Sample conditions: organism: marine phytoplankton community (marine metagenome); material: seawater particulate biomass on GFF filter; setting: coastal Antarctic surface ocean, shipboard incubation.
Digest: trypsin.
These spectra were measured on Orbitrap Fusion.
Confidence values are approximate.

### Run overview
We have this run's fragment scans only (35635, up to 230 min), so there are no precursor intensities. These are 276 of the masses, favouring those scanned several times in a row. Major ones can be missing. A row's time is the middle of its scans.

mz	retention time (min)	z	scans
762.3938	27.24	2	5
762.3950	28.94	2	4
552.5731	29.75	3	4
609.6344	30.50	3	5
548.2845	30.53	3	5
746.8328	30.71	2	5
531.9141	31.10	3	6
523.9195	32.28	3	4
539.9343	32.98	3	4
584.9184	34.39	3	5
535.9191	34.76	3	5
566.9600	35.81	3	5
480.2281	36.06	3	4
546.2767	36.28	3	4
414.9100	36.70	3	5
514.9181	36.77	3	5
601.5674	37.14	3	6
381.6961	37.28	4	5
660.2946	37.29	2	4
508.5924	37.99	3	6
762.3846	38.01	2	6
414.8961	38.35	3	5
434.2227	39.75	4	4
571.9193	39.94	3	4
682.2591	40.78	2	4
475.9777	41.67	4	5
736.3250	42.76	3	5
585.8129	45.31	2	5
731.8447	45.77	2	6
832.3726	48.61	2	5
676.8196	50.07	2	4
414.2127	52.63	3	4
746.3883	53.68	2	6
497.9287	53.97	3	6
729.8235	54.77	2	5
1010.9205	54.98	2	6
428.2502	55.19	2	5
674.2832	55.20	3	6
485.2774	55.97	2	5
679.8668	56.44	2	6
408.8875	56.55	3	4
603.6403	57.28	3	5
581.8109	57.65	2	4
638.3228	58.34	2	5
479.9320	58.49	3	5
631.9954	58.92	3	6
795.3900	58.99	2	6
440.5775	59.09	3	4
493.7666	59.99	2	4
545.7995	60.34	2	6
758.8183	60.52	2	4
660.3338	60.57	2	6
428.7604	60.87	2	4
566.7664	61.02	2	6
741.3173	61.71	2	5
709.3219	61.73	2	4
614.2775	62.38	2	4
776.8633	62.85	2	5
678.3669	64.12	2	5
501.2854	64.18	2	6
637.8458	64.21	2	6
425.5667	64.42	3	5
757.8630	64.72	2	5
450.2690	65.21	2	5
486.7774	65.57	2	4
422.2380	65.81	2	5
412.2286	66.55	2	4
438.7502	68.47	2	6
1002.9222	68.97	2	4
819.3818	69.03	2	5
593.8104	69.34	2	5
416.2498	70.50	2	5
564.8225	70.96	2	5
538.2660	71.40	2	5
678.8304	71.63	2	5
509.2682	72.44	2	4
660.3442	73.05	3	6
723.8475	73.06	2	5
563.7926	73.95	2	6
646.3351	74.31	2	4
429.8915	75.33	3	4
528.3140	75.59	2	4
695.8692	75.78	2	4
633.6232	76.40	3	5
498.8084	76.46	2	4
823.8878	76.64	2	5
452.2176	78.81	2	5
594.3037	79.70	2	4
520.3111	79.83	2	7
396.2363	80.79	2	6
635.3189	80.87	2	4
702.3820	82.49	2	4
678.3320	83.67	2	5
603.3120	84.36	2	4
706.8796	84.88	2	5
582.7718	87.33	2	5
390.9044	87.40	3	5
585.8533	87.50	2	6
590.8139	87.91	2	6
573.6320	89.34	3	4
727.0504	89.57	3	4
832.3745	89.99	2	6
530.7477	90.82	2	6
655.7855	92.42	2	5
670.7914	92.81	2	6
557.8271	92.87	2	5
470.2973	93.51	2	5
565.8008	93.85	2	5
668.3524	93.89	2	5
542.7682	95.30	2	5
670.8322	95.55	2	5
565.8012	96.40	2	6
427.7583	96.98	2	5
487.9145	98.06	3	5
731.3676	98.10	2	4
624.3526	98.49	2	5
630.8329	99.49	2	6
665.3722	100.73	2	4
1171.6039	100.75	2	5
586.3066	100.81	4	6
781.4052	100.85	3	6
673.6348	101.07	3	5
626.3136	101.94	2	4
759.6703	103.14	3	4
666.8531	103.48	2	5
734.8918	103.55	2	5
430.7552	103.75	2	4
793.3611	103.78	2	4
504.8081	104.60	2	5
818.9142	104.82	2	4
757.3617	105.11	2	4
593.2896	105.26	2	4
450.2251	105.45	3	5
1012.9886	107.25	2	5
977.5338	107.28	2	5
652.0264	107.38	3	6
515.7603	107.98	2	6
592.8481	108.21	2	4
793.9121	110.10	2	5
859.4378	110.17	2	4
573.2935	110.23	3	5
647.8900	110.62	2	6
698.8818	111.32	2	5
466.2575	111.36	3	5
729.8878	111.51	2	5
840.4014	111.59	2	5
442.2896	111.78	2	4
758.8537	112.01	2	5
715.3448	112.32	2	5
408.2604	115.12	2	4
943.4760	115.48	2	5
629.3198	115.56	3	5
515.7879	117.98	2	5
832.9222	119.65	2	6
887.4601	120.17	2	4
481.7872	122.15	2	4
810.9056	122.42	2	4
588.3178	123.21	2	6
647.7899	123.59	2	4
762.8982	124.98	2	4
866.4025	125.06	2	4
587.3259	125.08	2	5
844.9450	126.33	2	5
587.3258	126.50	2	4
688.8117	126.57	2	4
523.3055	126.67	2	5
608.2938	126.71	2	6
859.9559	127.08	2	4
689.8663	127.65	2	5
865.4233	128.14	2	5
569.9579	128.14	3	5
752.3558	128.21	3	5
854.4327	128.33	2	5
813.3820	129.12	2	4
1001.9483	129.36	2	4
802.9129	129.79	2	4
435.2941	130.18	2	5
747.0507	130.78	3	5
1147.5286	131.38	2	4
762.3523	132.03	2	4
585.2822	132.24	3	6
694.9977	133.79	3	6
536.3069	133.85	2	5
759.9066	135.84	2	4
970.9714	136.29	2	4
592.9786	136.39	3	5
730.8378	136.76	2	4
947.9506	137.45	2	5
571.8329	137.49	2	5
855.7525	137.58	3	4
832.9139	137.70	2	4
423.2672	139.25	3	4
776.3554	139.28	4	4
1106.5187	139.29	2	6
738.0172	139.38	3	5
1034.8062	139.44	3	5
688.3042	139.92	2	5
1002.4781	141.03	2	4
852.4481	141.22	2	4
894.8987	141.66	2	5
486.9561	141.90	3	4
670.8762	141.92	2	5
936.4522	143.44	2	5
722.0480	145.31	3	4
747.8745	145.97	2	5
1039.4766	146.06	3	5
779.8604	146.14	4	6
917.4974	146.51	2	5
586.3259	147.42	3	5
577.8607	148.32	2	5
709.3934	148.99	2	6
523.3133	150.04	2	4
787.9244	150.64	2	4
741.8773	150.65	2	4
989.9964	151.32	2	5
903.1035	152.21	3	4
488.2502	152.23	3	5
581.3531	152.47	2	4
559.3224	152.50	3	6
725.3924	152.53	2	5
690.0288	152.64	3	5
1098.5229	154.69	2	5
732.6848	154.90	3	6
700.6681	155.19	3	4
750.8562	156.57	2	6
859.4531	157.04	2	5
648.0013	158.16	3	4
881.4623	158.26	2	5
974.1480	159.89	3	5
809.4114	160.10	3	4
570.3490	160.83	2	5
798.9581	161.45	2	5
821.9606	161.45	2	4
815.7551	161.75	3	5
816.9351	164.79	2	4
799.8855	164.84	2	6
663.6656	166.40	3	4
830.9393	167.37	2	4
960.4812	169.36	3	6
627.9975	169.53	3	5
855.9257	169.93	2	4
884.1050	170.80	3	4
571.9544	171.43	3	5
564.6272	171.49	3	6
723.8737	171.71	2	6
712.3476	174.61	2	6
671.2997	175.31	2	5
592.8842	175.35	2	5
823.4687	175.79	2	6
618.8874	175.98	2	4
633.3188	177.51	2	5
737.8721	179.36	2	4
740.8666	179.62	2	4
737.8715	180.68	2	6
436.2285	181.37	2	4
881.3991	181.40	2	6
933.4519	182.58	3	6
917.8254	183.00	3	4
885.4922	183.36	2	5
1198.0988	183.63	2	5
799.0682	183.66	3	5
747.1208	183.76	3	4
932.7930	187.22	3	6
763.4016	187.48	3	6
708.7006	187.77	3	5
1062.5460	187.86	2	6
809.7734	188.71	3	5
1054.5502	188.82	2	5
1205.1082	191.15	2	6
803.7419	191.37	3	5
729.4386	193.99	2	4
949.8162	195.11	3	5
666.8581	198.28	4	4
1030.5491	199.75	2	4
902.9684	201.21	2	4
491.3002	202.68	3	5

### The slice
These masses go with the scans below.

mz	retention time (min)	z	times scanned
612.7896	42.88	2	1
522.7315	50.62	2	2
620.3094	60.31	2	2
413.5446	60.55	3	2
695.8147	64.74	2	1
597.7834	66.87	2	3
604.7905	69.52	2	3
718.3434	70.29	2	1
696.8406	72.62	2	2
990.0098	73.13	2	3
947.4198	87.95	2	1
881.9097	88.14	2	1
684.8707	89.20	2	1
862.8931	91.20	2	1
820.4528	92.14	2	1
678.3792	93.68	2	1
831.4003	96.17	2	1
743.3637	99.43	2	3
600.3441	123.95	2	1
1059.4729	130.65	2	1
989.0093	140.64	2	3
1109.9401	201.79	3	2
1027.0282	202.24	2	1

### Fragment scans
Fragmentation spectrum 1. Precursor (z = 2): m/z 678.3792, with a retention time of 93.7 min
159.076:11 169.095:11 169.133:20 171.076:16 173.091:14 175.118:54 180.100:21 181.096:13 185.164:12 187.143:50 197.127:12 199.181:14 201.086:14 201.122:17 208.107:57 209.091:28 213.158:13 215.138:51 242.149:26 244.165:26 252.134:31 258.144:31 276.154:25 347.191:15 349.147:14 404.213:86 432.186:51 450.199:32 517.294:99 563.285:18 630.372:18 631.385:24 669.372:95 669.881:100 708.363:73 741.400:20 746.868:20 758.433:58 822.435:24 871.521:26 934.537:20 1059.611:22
Interpreted peaks: 159.08 int(AS), 169.10 int(PA), 173.09 int(AE-CO), 187.14 int(TI-CO), 197.13 int(TI-H2O), 201.09 int(AE), 208.11 b2-H2O+, 209.09 b2-NH3+, 215.14 int(TI), 242.15 int(IQ), 258.14 y2-H2O+, 276.15 y2+, 347.19 y3+, 404.21 y4+, 517.29 y5+, 630.37 y6+, 669.37 parent-H2O++, 708.36 b7-H2O+, 741.40 y7-NH3+, 758.43 y7+, 822.44 b8-NH3+, 871.52 y8+, 934.54 b9-H2O+, 1059.61 y10+
Putative peptide: QPASTIQILGAEK
P(correct): 0.99
Runners-up: nothing close

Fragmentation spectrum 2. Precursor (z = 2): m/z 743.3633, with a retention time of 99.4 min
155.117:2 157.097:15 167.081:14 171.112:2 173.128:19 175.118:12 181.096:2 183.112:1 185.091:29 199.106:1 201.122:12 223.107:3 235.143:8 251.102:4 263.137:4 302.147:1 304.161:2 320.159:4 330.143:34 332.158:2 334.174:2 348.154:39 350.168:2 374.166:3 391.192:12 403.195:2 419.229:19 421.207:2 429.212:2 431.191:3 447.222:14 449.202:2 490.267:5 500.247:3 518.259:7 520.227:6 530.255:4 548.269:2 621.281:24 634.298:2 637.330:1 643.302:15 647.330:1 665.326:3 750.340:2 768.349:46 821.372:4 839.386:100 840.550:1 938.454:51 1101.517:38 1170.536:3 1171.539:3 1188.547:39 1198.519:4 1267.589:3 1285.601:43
Interpreted peaks: 157.10 int(PS-CO), 167.08 int(PS-H2O), 171.11 int(VA), 173.13 a2+, 175.12 y1+, 181.10 int(TP-H2O), 183.11 b2-H2O+, 185.09 int(PS), 199.11 int(TP), 201.12 b2+, 223.11 int(SY-CO), 235.14 int(YV-CO), 251.10 int(SY), 263.14 int(YV), 302.15 int(AFT-H2O), 304.16 y2+, 320.16 int(AFT), 330.14 int(PSY-H2O), 332.16 int(SYV-H2O), 334.17 int(YVA), 348.15 int(PSY), 350.17 int(SYV), 374.17 y3-NH3+, 391.19 y3+, 419.23 int(VAFT), 421.21 int(SYVA), 447.22 int(PSYV), 449.20 int(TPSY), 518.26 int(PSYVA), 530.26 b5-H2O+, 548.27 b5+, 621.28 y5+, 634.30 y11-H2O++, 643.30 y11++, 665.33 int(PSYVAF), 750.34 y6-H2O+, 768.35 y6+, 821.37 y7-H2O+, 839.39 y7+, 938.45 y8+, 1101.52 y9+, 1170.54 y10-H2O+, 1171.54 y10-H2O+ iso1, 1188.55 y10+, 1267.59 y11-H2O+, 1285.60 y11+
Putative peptide: VTPSYVAFTESER
P(correct): 0.99
Runners-up: nothing close

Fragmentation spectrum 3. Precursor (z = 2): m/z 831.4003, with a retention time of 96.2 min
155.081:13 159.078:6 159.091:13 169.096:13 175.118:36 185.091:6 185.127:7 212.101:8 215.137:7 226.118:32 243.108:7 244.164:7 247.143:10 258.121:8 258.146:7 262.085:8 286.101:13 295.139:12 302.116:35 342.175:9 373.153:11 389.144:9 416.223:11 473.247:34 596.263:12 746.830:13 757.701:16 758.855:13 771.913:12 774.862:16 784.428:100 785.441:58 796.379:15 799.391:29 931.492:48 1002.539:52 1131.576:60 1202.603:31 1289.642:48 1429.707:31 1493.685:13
Interpreted peaks: 155.08 int(PG), 159.08 int(SA), 169.10 b2+, 175.12 y1+, 185.09 int(PS), 212.10 int(GGP), 215.14 int(TL), 226.12 b3+, 302.12 int(PGM(+15.99)), 342.18 y3-NH3+, 373.15 b4+, 416.22 y4+, 473.25 y5+, 596.26 b7-CH4SO+, 784.43 y8+, 931.49 y9+, 1002.54 y10+, 1131.58 y11+, 1202.60 y12+, 1289.64 y13+, 1429.71 y15-CH4SO+
Putative peptide: APGM(+15.99)SAEAFPTLGGPSR
P(correct): 0.99
Runners-up: nothing close

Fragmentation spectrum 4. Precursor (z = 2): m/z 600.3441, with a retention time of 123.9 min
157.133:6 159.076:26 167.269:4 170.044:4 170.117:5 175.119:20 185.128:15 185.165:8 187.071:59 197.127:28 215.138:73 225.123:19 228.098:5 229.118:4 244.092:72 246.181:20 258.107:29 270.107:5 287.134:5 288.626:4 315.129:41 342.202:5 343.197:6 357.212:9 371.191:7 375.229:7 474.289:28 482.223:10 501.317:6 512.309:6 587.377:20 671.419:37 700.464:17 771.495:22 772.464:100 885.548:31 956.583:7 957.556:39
Interpreted peaks: 157.13 int(AI-CO), 159.08 a2+, 175.12 y1+, 185.13 int(AI), 187.07 b2+, 197.13 int(IT-H2O), 215.14 int(IT), 244.09 b3+, 287.13 a4+, 315.13 b4+, 343.20 int(GAIT), 501.32 y4+, 671.42 y6+, 772.46 y7+, 885.55 y8+, 956.58 y9+
Putative peptide: DAGAITGINVLR
P(correct): 0.75
Runners-up: nothing close

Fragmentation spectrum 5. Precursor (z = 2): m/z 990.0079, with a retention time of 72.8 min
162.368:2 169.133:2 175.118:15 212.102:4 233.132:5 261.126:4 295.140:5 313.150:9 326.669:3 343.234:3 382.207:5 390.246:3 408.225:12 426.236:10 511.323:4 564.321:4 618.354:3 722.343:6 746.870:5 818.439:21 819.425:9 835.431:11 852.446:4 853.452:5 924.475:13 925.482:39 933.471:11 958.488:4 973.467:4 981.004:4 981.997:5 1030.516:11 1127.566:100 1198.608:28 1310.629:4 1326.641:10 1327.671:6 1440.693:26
Interpreted peaks: 175.12 y1+, 212.10 int(PN), 295.14 int(PNT-H2O), 313.15 int(PNT), 390.25 y3+, 408.23 b4-H2O+, 426.24 b4+, 618.35 y5+, 818.44 y7+, 819.43 y15-NH3++, 835.43 b8-NH3+, 852.45 b8+, 924.48 y17-H2O++, 933.47 y8+, 981.00 parent-H2O++, 1030.52 y9+, 1127.57 y10+, 1198.61 y11+, 1326.64 y12+, 1440.69 y13+
Putative peptide: LPNTLNQAPPDAEEVSKR
P(correct): 0.99
Runners-up: nothing close

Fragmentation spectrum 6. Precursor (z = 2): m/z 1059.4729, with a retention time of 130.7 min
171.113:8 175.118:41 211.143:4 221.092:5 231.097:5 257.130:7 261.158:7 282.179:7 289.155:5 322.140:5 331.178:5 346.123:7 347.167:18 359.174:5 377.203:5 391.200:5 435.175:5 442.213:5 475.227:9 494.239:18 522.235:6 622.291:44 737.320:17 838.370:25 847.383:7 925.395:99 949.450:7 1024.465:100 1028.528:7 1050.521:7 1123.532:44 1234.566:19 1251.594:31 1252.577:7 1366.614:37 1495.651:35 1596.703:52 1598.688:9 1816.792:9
Interpreted peaks: 171.11 b2+, 175.12 y1+, 221.09 int(GY), 231.10 int(TE), 322.14 int(GYT), 331.18 a4+, 346.12 int(TED), 347.17 y3+, 359.17 b4+, 475.23 y4+, 494.24 a5+, 522.24 b5+, 622.29 y5+, 737.32 y6+, 838.37 y7+, 925.40 y8+, 1024.47 y9+, 1123.53 y10+, 1234.57 y11-NH3+, 1251.59 y11+, 1366.61 y12+, 1495.65 y13+, 1596.70 y14+, 1816.79 y16+
Putative peptide: GIMGYTEDQVVSTDFQGDR
P(correct): 0.99
Runners-up: nothing close

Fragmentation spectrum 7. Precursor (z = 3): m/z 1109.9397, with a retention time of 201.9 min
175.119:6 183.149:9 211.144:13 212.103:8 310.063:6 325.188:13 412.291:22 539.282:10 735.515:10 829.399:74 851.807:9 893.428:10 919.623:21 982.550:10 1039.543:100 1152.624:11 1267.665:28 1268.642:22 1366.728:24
Interpreted peaks: 183.15 int(IP-CO), 211.14 int(IP), 212.10 int(PN), 325.19 int(PNL), 412.29 b4+, 539.28 int(PNLVD), 735.52 b7+, 829.40 y8+, 919.62 b9+, 1039.54 y10+, 1152.62 y11+, 1267.67 y12+, 1366.73 y13+
Putative peptide: KLGIPIIAILDTNC(+57.02)DPNLVDIPIPANDDAVK
P(correct): 0.90
Runners-up: nothing close

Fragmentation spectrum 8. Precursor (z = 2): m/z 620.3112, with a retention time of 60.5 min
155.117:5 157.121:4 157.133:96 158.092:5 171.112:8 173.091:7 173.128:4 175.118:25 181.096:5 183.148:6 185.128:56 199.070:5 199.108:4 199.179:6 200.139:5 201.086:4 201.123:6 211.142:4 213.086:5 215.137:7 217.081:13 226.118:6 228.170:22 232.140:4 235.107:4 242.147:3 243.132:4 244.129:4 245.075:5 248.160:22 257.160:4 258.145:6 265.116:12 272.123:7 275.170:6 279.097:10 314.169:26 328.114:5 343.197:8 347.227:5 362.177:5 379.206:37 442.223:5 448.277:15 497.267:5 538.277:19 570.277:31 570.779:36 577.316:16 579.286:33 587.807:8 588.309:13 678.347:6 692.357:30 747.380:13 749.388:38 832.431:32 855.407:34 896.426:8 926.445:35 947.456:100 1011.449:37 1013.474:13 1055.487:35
Interpreted peaks: 158.09 y1-NH3+, 175.12 y1+, 211.14 b2-NH3+, 228.17 b2+, 232.14 y2+, 242.15 int(GLA), 314.17 int(LAE), 343.20 b3+, 362.18 y3-NH3+, 379.21 y3+, 538.28 y10-CH4SO++, 570.28 y10++, 570.78 y10++ iso1, 579.29 y5+, 749.39 y7+, 832.43 y8-CH4SO+, 896.43 y8+, 947.46 y9-CH4SO+, 1011.45 y9+
Putative peptide: VKDM(+15.99)GLAEFGR picked at isotope +1
P(correct): 0.90
Runners-up: nothing close

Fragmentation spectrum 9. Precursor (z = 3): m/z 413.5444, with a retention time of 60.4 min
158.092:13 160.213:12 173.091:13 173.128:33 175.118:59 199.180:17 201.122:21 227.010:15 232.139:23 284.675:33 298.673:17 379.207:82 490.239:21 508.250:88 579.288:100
Interpreted peaks: 158.09 y1-NH3+, 175.12 y1+, 232.14 y2+, 379.21 y3+, 490.24 y4-H2O+, 508.25 y4+, 579.29 y5+
Putative peptide: VKDM(+15.99)GLAEFGR
P(correct): 0.99
Runners-up: nothing close

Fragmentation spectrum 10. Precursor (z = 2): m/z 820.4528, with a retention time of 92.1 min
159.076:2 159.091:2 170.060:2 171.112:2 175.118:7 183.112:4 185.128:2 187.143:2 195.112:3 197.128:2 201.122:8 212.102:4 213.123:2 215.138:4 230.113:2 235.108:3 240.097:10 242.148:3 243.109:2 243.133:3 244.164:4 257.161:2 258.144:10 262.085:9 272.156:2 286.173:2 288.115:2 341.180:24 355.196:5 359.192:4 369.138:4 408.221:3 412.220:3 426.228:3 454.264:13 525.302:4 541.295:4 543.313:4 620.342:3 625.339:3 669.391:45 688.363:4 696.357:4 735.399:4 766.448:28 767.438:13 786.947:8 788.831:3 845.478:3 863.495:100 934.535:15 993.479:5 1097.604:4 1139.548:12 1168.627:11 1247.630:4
Interpreted peaks: 159.08 b2+, 171.11 int(AV), 183.11 int(VT-H2O), 185.13 int(IA), 187.14 int(TI-CO), 195.11 int(PP), 197.13 int(TI-H2O), 201.12 int(VT), 215.14 int(TI), 235.11 int(AY), 257.16 y2-H2O+, 258.14 b3+, 286.17 int(TIA), 341.18 b4-H2O+, 359.19 b4+, 454.26 b5-H2O+, 525.30 b6-H2O+, 543.31 b6+, 620.34 int(PPPTVQ), 669.39 y6+, 688.36 b7-H2O+, 766.45 y7+, 863.50 y8+, 934.54 y9+, 1097.60 y10+, 1168.63 y11+
Putative peptide: SAVTIAYAPPPPTVQK
P(correct): 0.99
Runners-up: nothing close

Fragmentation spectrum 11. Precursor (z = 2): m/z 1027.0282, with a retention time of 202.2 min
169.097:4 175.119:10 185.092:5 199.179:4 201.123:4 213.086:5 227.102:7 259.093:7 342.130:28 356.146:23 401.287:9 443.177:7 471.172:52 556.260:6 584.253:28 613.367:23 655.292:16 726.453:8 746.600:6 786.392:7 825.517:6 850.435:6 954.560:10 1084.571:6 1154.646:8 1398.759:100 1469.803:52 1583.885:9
Interpreted peaks: 169.10 int(AP), 175.12 y1+, 185.09 a2+, 213.09 b2+, 227.10 int(PE), 259.09 int(EE), 342.13 b3+, 356.15 int(PEE), 401.29 y3+, 443.18 a4+, 471.17 b4+, 556.26 a5+, 584.25 b5+, 613.37 y5+, 655.29 b6+, 726.45 y6+, 825.52 y7+, 954.56 y8+, 1154.65 y10+, 1398.76 y12+, 1469.80 y13+
Putative peptide: DPEEIAPFAEEVLPDLIR
P(correct): 0.99
Runners-up: nothing close

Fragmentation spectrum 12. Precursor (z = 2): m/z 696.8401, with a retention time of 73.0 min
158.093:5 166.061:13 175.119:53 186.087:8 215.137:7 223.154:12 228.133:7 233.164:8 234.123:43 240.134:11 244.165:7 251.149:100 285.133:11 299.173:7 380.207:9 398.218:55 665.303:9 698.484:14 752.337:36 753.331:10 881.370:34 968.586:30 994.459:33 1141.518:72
Interpreted peaks: 158.09 y1-NH3+, 175.12 y1+, 186.09 int(GQ), 223.15 a2+, 251.15 b2+, 285.13 int(HF), 380.21 b3-H2O+, 398.22 b3+, 752.34 y7+, 881.37 y8+, 994.46 y9+, 1141.52 y10+
Putative peptide: LHFIEGGQYGDR picked at isotope +1
P(correct): 0.90
Runners-up: nothing close

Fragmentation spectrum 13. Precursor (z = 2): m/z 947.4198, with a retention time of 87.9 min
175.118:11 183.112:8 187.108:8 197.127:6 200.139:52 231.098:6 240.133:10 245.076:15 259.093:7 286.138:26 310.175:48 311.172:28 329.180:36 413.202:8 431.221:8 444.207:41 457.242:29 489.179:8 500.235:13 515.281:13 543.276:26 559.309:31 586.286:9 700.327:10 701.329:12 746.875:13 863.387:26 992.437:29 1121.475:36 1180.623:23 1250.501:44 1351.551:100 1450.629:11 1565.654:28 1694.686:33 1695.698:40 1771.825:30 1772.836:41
Interpreted peaks: 183.11 b2-NH3+, 187.11 int(VS), 200.14 b2+, 231.10 int(SE(+14.02)), 245.08 int(ED), 259.09 int(EE), 310.18 y2+, 311.17 b3-H2O+, 329.18 b3+, 444.21 b4+, 457.24 y3+, 489.18 int(SE(+14.02)EE), 515.28 a5+, 543.28 b5+, 586.29 y4+, 700.33 y5+, 863.39 y6+, 992.44 y7+, 1121.48 y8+, 1351.55 y10+, 1450.63 y11+, 1565.65 y12+, 1694.69 y13+, 1695.70 y13+ iso1
Putative peptide: AKEDVSE(+14.02)EEYNEFYK
P(correct): 0.85
Runners-up: nothing close

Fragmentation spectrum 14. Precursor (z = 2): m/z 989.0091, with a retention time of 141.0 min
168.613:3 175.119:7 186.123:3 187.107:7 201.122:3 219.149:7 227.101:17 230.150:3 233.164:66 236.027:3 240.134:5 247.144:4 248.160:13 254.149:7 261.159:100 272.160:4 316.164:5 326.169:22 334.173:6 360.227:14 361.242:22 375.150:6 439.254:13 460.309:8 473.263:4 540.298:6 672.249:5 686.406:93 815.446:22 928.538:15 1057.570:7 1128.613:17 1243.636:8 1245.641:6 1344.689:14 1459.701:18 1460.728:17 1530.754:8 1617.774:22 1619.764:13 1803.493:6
Interpreted peaks: 187.11 int(VS), 219.15 int(FV-CO), 227.10 int(EP), 230.15 y2-H2O+, 233.16 a2+, 247.14 int(FV), 248.16 y2+, 261.16 b2+, 316.16 int(FVS-H2O), 326.17 int(PEV), 334.17 int(FVS), 360.23 b3+, 361.24 y3+, 375.15 int(SADT), 439.25 int(PEVL), 460.31 y4+, 540.30 int(PEVLT), 686.41 y6+, 815.45 y7+, 928.54 y8+, 1057.57 y9+, 1128.61 y10+, 1243.64 y11+, 1344.69 y12+, 1459.70 y13+, 1530.75 y14+, 1617.77 y15+
Putative peptide: IFVSADTDAELEPEVLTK
P(correct): 0.99
Runners-up: nothing close

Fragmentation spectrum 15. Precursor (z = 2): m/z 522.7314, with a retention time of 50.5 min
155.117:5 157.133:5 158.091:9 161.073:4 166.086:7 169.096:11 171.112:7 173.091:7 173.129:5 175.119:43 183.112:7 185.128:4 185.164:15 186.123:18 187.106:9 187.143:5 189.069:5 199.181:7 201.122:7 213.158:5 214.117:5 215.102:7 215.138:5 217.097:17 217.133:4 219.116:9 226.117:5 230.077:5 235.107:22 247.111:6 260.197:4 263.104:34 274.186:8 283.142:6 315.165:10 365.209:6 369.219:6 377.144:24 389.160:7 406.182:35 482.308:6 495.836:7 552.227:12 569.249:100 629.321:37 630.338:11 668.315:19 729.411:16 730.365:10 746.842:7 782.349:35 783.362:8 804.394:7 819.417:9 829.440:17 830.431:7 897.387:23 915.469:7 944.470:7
Interpreted peaks: 158.09 y1-NH3+, 175.12 y1+, 186.12 int(NV-CO), 214.12 int(NV), 230.08 int(DN), 235.11 a2+, 263.10 b2+, 377.14 b3+, 389.16 y3-NH3+, 406.18 y3+, 552.23 y4-NH3+, 569.25 y4+, 668.32 y5+, 782.35 y6+, 897.39 y7+
Putative peptide: FDNVYGC(+71.04)R
P(correct): 0.75
Runners-up: nothing close

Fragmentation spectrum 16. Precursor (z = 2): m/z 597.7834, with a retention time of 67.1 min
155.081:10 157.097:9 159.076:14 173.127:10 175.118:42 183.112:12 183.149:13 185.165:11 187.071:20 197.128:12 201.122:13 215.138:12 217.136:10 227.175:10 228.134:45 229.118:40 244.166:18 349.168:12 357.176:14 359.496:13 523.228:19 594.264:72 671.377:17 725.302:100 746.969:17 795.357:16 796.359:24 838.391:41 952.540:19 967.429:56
Interpreted peaks: 159.08 int(AS), 175.12 y1+, 201.12 int(VE-CO), 228.13 b3+, 229.12 int(VE), 357.18 b4+, 523.23 y4+, 594.26 y5+, 725.30 y6+, 838.39 y7+, 967.43 y8+
Putative peptide: GAVEIMASTC(+57.02)R
P(correct): 0.99
Runners-up: nothing close

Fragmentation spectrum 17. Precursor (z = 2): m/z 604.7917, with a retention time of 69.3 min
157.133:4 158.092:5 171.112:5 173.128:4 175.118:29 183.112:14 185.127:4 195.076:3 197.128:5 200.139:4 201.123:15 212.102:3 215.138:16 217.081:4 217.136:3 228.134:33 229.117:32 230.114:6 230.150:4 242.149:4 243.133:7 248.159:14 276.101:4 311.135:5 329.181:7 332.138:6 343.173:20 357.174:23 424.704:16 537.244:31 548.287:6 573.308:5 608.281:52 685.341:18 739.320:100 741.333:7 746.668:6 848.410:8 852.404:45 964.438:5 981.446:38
Relative to scan 16, the neutral mass is about 14.02 Da heavier. Shared peaks include scan 16's b3+, b4+ and y1+. Shifted by that mass: scan 16's y4+ to 537.24, y5+ to 608.28, y6+ to 739.32, y7+ to 852.40, y8+ to 981.45.
Interpreted peaks: 158.09 y1-NH3+, 171.11 int(AV), 175.12 y1+, 200.14 a3+, 201.12 int(VE-CO), 215.14 int(EI-CO), 228.13 b3+, 229.12 int(VE), 243.13 int(EI), 276.10 int(TC(+71.04)), 329.18 a4+, 332.14 y2-NH3+, 357.17 b4+, 537.24 y4+, 608.28 y5+, 739.32 y6+, 852.40 y7+, 981.45 y8+
Putative peptide: GAVEIMASTC(+71.04)R
P(correct): 0.75
Runners-up: nothing close

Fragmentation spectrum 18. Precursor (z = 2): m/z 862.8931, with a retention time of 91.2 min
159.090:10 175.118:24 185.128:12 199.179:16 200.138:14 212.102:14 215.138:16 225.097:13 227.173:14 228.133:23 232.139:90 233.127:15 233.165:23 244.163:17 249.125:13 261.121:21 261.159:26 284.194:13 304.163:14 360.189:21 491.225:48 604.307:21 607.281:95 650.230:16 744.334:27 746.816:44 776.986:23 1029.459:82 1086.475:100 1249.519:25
Interpreted peaks: 175.12 y1+, 212.10 int(GPG), 232.14 y2+, 233.13 int(PY-CO), 233.17 a2+, 261.12 int(PY), 261.16 b2+, 607.28 y5+, 744.33 y6+, 1029.46 y9+, 1086.48 y10+
Putative peptide: IFNTYGPGMHPYDGR
P(correct): 0.99
Runners-up: nothing close

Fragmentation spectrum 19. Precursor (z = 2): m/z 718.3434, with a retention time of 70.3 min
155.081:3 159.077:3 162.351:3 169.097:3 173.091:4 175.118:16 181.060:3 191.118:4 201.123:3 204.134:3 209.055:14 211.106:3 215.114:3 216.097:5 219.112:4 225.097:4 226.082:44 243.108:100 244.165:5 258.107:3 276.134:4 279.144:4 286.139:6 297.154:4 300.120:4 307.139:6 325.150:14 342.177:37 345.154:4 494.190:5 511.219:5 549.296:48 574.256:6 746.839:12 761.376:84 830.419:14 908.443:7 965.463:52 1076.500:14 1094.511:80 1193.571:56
Interpreted peaks: 175.12 y1+, 201.12 int(TV), 215.11 a2+, 225.10 b2-H2O+, 226.08 b2-NH3+, 243.11 b2+, 286.14 int(VEG), 300.12 int(PDS), 325.15 b3-NH3+, 342.18 b3+, 549.30 y5+, 761.38 y7+, 908.44 y8+, 965.46 y9+, 1076.50 y10-H2O+, 1094.51 y10+, 1193.57 y11+
Putative peptide: NQVEGFPDSSTVR
P(correct): 0.99
Runners-up: nothing close

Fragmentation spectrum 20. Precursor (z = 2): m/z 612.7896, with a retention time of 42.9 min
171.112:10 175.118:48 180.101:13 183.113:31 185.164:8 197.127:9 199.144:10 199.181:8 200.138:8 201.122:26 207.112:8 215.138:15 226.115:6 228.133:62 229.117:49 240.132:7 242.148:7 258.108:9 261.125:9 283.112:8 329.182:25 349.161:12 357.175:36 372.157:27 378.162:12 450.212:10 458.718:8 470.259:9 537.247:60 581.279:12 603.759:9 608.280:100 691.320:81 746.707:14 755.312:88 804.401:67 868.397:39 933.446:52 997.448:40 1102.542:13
Relative to scan 16, the neutral mass is about 30.01 Da heavier. The peaks in common include scan 16's b3+, b4+ and y1+. Moved by the same mass: scan 16's y6+ to 755.31, y7+ to 868.40, y8+ to 997.45.
Interpreted peaks: 171.11 int(AV), 175.12 y1+, 200.14 a3+, 201.12 int(VE-CO), 228.13 b3+, 229.12 int(VE), 261.13 int(IM(+15.99)), 329.18 a4+, 349.16 y2+, 357.18 b4+, 378.16 y6++, 450.21 y3+, 470.26 b5+, 537.25 y4+, 608.28 y5+, 691.32 y6-CH4SO+, 755.31 y6+, 804.40 y7-CH4SO+, 868.40 y7+, 933.45 y8-CH4SO+, 997.45 y8+
Putative peptide: GAVEIM(+15.99)ASTC(+71.04)R
P(correct): 0.90
Runners-up: nothing close

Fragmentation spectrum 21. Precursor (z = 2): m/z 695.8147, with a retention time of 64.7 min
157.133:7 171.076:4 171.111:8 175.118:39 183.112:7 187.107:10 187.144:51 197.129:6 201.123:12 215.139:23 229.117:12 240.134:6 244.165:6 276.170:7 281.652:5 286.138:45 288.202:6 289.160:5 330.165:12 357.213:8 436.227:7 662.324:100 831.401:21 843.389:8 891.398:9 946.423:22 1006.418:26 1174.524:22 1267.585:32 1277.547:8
Interpreted peaks: 171.11 b2+, 175.12 y1+, 286.14 b3+, 289.16 y2+, 436.23 y3+, 662.32 y5+, 891.40 y7+, 1006.42 y8+, 1277.55 y11+
Putative peptide: IGDVDNDPEFNR
P(correct): 0.99
Runners-up: nothing close

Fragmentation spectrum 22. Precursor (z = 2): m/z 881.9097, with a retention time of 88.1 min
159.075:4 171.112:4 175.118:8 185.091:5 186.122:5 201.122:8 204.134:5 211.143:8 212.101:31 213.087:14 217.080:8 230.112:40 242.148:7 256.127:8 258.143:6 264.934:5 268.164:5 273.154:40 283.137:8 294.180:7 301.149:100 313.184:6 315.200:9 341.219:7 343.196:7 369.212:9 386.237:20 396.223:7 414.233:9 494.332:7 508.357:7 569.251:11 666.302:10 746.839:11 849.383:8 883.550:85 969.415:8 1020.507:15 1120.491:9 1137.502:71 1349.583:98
Interpreted peaks: 159.08 int(TG), 185.09 int(PD-CO), 211.14 int(IP), 212.10 b3-H2O+, 213.09 int(PD), 217.08 int(TD), 230.11 b3+, 242.15 int(GAI), 256.13 int(PAS), 273.15 a4+, 283.14 b4-H2O+, 294.18 y2+, 301.15 b4+, 343.20 int(TGAI), 386.24 a5+, 396.22 b5-H2O+, 414.23 b5+, 569.25 y10++, 666.30 y5+, 969.42 y8+, 1137.50 y10+, 1349.58 y12+
Putative peptide: ATGAIPDPASTDNEEFK
P(correct): 0.90
Runners-up: nothing close

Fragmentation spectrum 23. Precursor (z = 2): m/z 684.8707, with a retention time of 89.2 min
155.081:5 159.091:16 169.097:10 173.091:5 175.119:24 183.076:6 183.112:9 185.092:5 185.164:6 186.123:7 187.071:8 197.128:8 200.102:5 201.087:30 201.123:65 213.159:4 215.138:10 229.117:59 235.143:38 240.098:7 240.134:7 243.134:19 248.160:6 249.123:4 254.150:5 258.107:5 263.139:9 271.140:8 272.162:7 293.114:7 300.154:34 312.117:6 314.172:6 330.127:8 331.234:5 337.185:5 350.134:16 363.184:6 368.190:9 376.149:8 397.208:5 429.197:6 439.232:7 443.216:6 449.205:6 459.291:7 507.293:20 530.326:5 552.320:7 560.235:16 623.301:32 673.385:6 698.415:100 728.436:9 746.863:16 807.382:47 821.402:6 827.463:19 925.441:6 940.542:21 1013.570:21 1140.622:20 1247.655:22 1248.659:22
Interpreted peaks: 201.12 a2+, 229.12 b2+, 240.13 int(PAA), 271.14 int(AAQ), 272.16 a3+, 300.15 b3+, 312.12 int(EAE-H2O), 314.17 int(AEL), 330.13 int(EAE), 331.23 y3+, 368.19 int(PAAQ), 429.20 b4+, 459.29 y4+, 530.33 y5+, 698.42 y7+, 821.40 b8-H2O+, 827.46 y8+, 940.54 y9+, 1140.62 y11+
Putative peptide: VEAELEPAAQALK
P(correct): 0.99
Runners-up: nothing close

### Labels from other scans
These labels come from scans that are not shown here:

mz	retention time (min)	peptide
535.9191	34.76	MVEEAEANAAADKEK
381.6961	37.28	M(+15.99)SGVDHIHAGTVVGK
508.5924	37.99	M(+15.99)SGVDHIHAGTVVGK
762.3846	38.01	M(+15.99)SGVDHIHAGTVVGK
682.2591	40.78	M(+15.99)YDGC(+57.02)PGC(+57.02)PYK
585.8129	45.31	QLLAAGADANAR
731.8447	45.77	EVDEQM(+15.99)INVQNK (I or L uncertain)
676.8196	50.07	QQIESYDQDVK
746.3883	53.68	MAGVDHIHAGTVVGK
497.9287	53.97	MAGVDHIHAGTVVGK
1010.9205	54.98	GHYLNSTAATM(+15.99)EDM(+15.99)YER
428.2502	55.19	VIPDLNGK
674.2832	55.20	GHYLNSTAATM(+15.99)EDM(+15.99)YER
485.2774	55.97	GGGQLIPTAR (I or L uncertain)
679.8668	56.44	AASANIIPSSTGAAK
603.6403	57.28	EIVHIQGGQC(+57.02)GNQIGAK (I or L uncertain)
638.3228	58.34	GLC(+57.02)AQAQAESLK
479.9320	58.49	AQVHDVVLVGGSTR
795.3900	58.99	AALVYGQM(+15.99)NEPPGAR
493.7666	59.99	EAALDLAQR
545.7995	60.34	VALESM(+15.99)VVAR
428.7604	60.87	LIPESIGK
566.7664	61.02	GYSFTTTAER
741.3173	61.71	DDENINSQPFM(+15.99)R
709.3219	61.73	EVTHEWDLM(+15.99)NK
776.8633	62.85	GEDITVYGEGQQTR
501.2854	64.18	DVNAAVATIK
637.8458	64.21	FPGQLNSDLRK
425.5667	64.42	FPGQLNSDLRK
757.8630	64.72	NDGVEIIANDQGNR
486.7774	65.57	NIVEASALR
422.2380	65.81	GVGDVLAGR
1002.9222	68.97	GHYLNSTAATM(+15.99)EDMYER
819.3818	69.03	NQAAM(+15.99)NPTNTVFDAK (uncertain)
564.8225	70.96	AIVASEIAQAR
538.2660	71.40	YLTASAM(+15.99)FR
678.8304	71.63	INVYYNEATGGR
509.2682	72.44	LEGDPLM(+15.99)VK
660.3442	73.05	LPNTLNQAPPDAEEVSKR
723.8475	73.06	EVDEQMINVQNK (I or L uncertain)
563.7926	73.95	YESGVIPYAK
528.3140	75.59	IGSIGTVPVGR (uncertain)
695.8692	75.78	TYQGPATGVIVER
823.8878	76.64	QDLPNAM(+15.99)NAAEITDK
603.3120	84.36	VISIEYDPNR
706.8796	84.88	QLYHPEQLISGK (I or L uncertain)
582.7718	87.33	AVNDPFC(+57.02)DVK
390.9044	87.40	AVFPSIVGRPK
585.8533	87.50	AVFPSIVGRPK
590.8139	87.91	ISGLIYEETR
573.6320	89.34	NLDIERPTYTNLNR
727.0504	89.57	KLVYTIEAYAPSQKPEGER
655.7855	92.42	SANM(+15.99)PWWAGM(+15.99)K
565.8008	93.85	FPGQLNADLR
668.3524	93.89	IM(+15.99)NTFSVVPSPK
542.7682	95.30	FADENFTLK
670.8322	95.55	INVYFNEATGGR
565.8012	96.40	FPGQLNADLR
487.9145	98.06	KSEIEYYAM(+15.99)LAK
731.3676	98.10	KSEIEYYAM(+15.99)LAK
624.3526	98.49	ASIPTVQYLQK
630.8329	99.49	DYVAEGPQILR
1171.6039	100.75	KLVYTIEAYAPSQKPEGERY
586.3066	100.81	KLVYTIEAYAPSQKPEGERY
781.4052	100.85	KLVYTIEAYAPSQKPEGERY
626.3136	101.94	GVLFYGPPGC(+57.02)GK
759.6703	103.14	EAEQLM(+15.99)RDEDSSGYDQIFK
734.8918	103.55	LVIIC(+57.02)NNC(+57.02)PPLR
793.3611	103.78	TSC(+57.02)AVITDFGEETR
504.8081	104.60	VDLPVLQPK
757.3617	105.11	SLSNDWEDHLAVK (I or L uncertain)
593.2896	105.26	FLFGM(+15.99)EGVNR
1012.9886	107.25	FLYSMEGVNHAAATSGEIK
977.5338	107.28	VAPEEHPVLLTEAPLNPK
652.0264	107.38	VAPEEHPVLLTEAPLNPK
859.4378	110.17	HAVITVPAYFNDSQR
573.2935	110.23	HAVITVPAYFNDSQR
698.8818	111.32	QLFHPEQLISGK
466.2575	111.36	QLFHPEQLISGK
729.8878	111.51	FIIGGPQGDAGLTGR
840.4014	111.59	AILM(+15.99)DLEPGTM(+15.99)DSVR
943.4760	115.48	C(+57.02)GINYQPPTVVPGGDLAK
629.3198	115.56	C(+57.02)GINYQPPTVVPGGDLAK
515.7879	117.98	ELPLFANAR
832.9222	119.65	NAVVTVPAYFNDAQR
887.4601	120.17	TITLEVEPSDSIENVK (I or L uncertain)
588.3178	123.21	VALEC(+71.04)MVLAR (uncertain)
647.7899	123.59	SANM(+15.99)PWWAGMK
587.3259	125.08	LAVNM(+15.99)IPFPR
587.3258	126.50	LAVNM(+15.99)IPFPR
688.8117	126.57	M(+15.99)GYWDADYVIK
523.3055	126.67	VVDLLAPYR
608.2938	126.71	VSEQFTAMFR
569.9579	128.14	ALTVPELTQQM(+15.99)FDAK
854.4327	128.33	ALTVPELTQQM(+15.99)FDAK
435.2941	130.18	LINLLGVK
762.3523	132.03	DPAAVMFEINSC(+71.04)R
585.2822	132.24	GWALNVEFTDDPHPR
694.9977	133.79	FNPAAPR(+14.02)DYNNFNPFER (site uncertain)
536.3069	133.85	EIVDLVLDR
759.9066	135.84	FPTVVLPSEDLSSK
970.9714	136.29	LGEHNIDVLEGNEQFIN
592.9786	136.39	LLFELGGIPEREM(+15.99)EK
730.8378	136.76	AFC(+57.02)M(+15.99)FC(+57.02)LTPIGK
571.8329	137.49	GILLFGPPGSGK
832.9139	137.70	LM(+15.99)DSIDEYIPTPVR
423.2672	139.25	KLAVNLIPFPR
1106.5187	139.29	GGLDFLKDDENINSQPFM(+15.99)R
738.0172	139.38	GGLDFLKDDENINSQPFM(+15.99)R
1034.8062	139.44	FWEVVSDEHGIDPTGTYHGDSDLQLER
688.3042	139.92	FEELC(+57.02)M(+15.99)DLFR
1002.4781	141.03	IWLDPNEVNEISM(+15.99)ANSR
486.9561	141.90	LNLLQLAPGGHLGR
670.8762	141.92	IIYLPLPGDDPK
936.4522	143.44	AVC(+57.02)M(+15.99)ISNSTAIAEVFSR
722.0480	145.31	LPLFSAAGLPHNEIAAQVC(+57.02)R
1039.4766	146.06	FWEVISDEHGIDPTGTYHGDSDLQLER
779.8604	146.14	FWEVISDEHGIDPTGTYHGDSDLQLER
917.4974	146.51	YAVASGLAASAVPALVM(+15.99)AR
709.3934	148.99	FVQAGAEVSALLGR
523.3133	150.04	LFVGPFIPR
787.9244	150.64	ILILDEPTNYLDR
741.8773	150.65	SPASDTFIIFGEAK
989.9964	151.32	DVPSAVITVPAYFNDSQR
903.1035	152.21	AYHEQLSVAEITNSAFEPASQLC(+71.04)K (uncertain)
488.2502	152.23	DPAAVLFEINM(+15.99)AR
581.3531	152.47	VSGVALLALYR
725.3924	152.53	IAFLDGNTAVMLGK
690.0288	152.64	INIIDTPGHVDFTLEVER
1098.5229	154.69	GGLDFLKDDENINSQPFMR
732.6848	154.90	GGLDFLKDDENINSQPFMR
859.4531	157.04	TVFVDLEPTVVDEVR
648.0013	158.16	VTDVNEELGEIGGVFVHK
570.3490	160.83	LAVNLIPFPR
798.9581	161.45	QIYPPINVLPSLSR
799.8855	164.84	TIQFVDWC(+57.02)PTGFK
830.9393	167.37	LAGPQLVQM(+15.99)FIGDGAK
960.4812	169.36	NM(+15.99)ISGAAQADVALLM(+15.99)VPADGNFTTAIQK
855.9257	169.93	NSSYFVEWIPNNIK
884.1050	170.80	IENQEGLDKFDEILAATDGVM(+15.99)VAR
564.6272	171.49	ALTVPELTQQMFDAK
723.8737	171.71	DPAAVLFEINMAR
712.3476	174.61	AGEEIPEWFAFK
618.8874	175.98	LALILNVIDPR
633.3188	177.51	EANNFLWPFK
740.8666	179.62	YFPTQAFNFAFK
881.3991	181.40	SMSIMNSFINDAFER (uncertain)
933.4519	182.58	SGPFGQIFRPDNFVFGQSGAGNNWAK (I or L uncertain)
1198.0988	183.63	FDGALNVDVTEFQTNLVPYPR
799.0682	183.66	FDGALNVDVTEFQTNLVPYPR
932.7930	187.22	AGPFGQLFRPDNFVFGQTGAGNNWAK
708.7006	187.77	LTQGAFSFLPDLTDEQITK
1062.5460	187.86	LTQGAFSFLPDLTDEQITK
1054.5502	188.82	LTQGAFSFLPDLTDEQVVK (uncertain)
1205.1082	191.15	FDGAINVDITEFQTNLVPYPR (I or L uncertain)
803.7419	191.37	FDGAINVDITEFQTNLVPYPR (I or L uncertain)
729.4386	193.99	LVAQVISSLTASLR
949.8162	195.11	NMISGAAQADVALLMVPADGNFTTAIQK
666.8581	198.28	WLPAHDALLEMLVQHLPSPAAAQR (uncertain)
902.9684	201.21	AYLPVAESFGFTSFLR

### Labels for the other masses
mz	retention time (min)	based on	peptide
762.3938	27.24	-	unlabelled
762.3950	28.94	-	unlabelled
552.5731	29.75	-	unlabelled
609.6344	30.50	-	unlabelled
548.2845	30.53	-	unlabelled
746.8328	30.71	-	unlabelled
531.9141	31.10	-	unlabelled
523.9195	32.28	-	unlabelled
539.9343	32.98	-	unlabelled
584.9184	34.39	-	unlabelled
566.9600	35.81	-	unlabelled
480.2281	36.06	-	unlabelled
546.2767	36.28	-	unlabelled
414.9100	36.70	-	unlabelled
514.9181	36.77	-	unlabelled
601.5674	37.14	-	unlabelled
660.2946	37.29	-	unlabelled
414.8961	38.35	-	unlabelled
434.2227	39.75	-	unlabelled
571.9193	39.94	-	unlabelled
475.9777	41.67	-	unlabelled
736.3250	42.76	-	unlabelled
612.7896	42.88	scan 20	GAVEIM(+15.99)ASTC(+71.04)R
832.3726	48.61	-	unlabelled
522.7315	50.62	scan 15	FDNVYGC(+71.04)R (uncertain)
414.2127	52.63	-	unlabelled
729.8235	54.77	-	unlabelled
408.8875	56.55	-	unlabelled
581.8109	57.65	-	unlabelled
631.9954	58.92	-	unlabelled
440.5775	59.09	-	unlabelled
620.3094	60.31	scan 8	VKDM(+15.99)GLAEFGR picked at isotope +1
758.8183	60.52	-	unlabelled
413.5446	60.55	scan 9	VKDM(+15.99)GLAEFGR
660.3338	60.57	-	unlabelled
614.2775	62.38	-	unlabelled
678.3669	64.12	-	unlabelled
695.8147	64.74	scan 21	IGDVDNDPEFNR
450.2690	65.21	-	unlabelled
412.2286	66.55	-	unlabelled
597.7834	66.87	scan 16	GAVEIMASTC(+57.02)R
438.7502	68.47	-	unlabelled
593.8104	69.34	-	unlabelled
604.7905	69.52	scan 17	GAVEIMASTC(+71.04)R (uncertain)
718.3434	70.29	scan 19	NQVEGFPDSSTVR
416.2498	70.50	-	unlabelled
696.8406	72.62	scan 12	LHFIEGGQYGDR picked at isotope +1
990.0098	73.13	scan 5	LPNTLNQAPPDAEEVSKR
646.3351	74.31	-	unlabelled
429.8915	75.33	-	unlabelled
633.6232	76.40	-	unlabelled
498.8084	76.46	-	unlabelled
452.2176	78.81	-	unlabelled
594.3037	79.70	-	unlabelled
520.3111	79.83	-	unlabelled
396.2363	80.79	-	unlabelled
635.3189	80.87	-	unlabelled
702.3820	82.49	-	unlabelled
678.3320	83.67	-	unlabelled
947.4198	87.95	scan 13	AKEDVSE(+14.02)EEYNEFYK
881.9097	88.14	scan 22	ATGAIPDPASTDNEEFK
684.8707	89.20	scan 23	VEAELEPAAQALK
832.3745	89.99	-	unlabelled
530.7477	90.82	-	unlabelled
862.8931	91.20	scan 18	IFNTYGPGMHPYDGR
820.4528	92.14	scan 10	SAVTIAYAPPPPTVQK
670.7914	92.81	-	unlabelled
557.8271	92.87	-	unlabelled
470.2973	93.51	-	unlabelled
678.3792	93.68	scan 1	QPASTIQILGAEK
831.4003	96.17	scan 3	APGM(+15.99)SAEAFPTLGGPSR
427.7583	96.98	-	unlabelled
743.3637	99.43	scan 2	VTPSYVAFTESER
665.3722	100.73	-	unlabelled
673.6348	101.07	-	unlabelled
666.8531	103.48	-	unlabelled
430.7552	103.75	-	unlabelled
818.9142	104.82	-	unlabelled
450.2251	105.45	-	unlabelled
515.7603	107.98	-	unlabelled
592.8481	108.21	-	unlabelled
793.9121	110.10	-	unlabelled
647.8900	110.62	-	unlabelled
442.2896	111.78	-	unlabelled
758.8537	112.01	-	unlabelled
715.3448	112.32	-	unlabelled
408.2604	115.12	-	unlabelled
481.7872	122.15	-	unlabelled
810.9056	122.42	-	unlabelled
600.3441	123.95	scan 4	DAGAITGINVLR (uncertain)
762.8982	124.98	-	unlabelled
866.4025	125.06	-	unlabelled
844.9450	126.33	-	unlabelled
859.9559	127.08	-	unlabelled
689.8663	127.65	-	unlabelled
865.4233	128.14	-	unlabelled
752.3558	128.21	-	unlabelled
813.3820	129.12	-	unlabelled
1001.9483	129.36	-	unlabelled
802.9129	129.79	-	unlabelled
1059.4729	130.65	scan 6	GIMGYTEDQVVSTDFQGDR
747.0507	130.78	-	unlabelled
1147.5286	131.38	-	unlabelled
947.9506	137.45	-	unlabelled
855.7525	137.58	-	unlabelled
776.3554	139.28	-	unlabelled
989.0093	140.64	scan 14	IFVSADTDAELEPEVLTK
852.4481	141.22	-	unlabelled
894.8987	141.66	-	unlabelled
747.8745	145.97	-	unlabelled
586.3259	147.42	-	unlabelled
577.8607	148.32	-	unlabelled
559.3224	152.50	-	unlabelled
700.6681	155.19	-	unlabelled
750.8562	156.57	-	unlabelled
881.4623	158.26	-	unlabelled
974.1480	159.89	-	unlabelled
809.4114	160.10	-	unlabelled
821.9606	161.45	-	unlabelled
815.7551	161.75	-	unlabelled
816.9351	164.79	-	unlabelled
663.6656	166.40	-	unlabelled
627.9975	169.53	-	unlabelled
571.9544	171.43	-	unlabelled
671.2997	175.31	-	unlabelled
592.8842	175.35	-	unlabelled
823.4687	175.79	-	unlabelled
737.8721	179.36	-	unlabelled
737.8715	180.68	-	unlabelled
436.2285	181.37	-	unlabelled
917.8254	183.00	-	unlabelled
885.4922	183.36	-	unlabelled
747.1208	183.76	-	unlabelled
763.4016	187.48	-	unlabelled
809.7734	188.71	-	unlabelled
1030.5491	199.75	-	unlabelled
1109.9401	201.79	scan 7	KLGIPIIAILDTNC(+57.02)DPNLVDIPIPANDDAVK
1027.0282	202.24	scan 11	DPEEIAPFAEEVLPDLIR
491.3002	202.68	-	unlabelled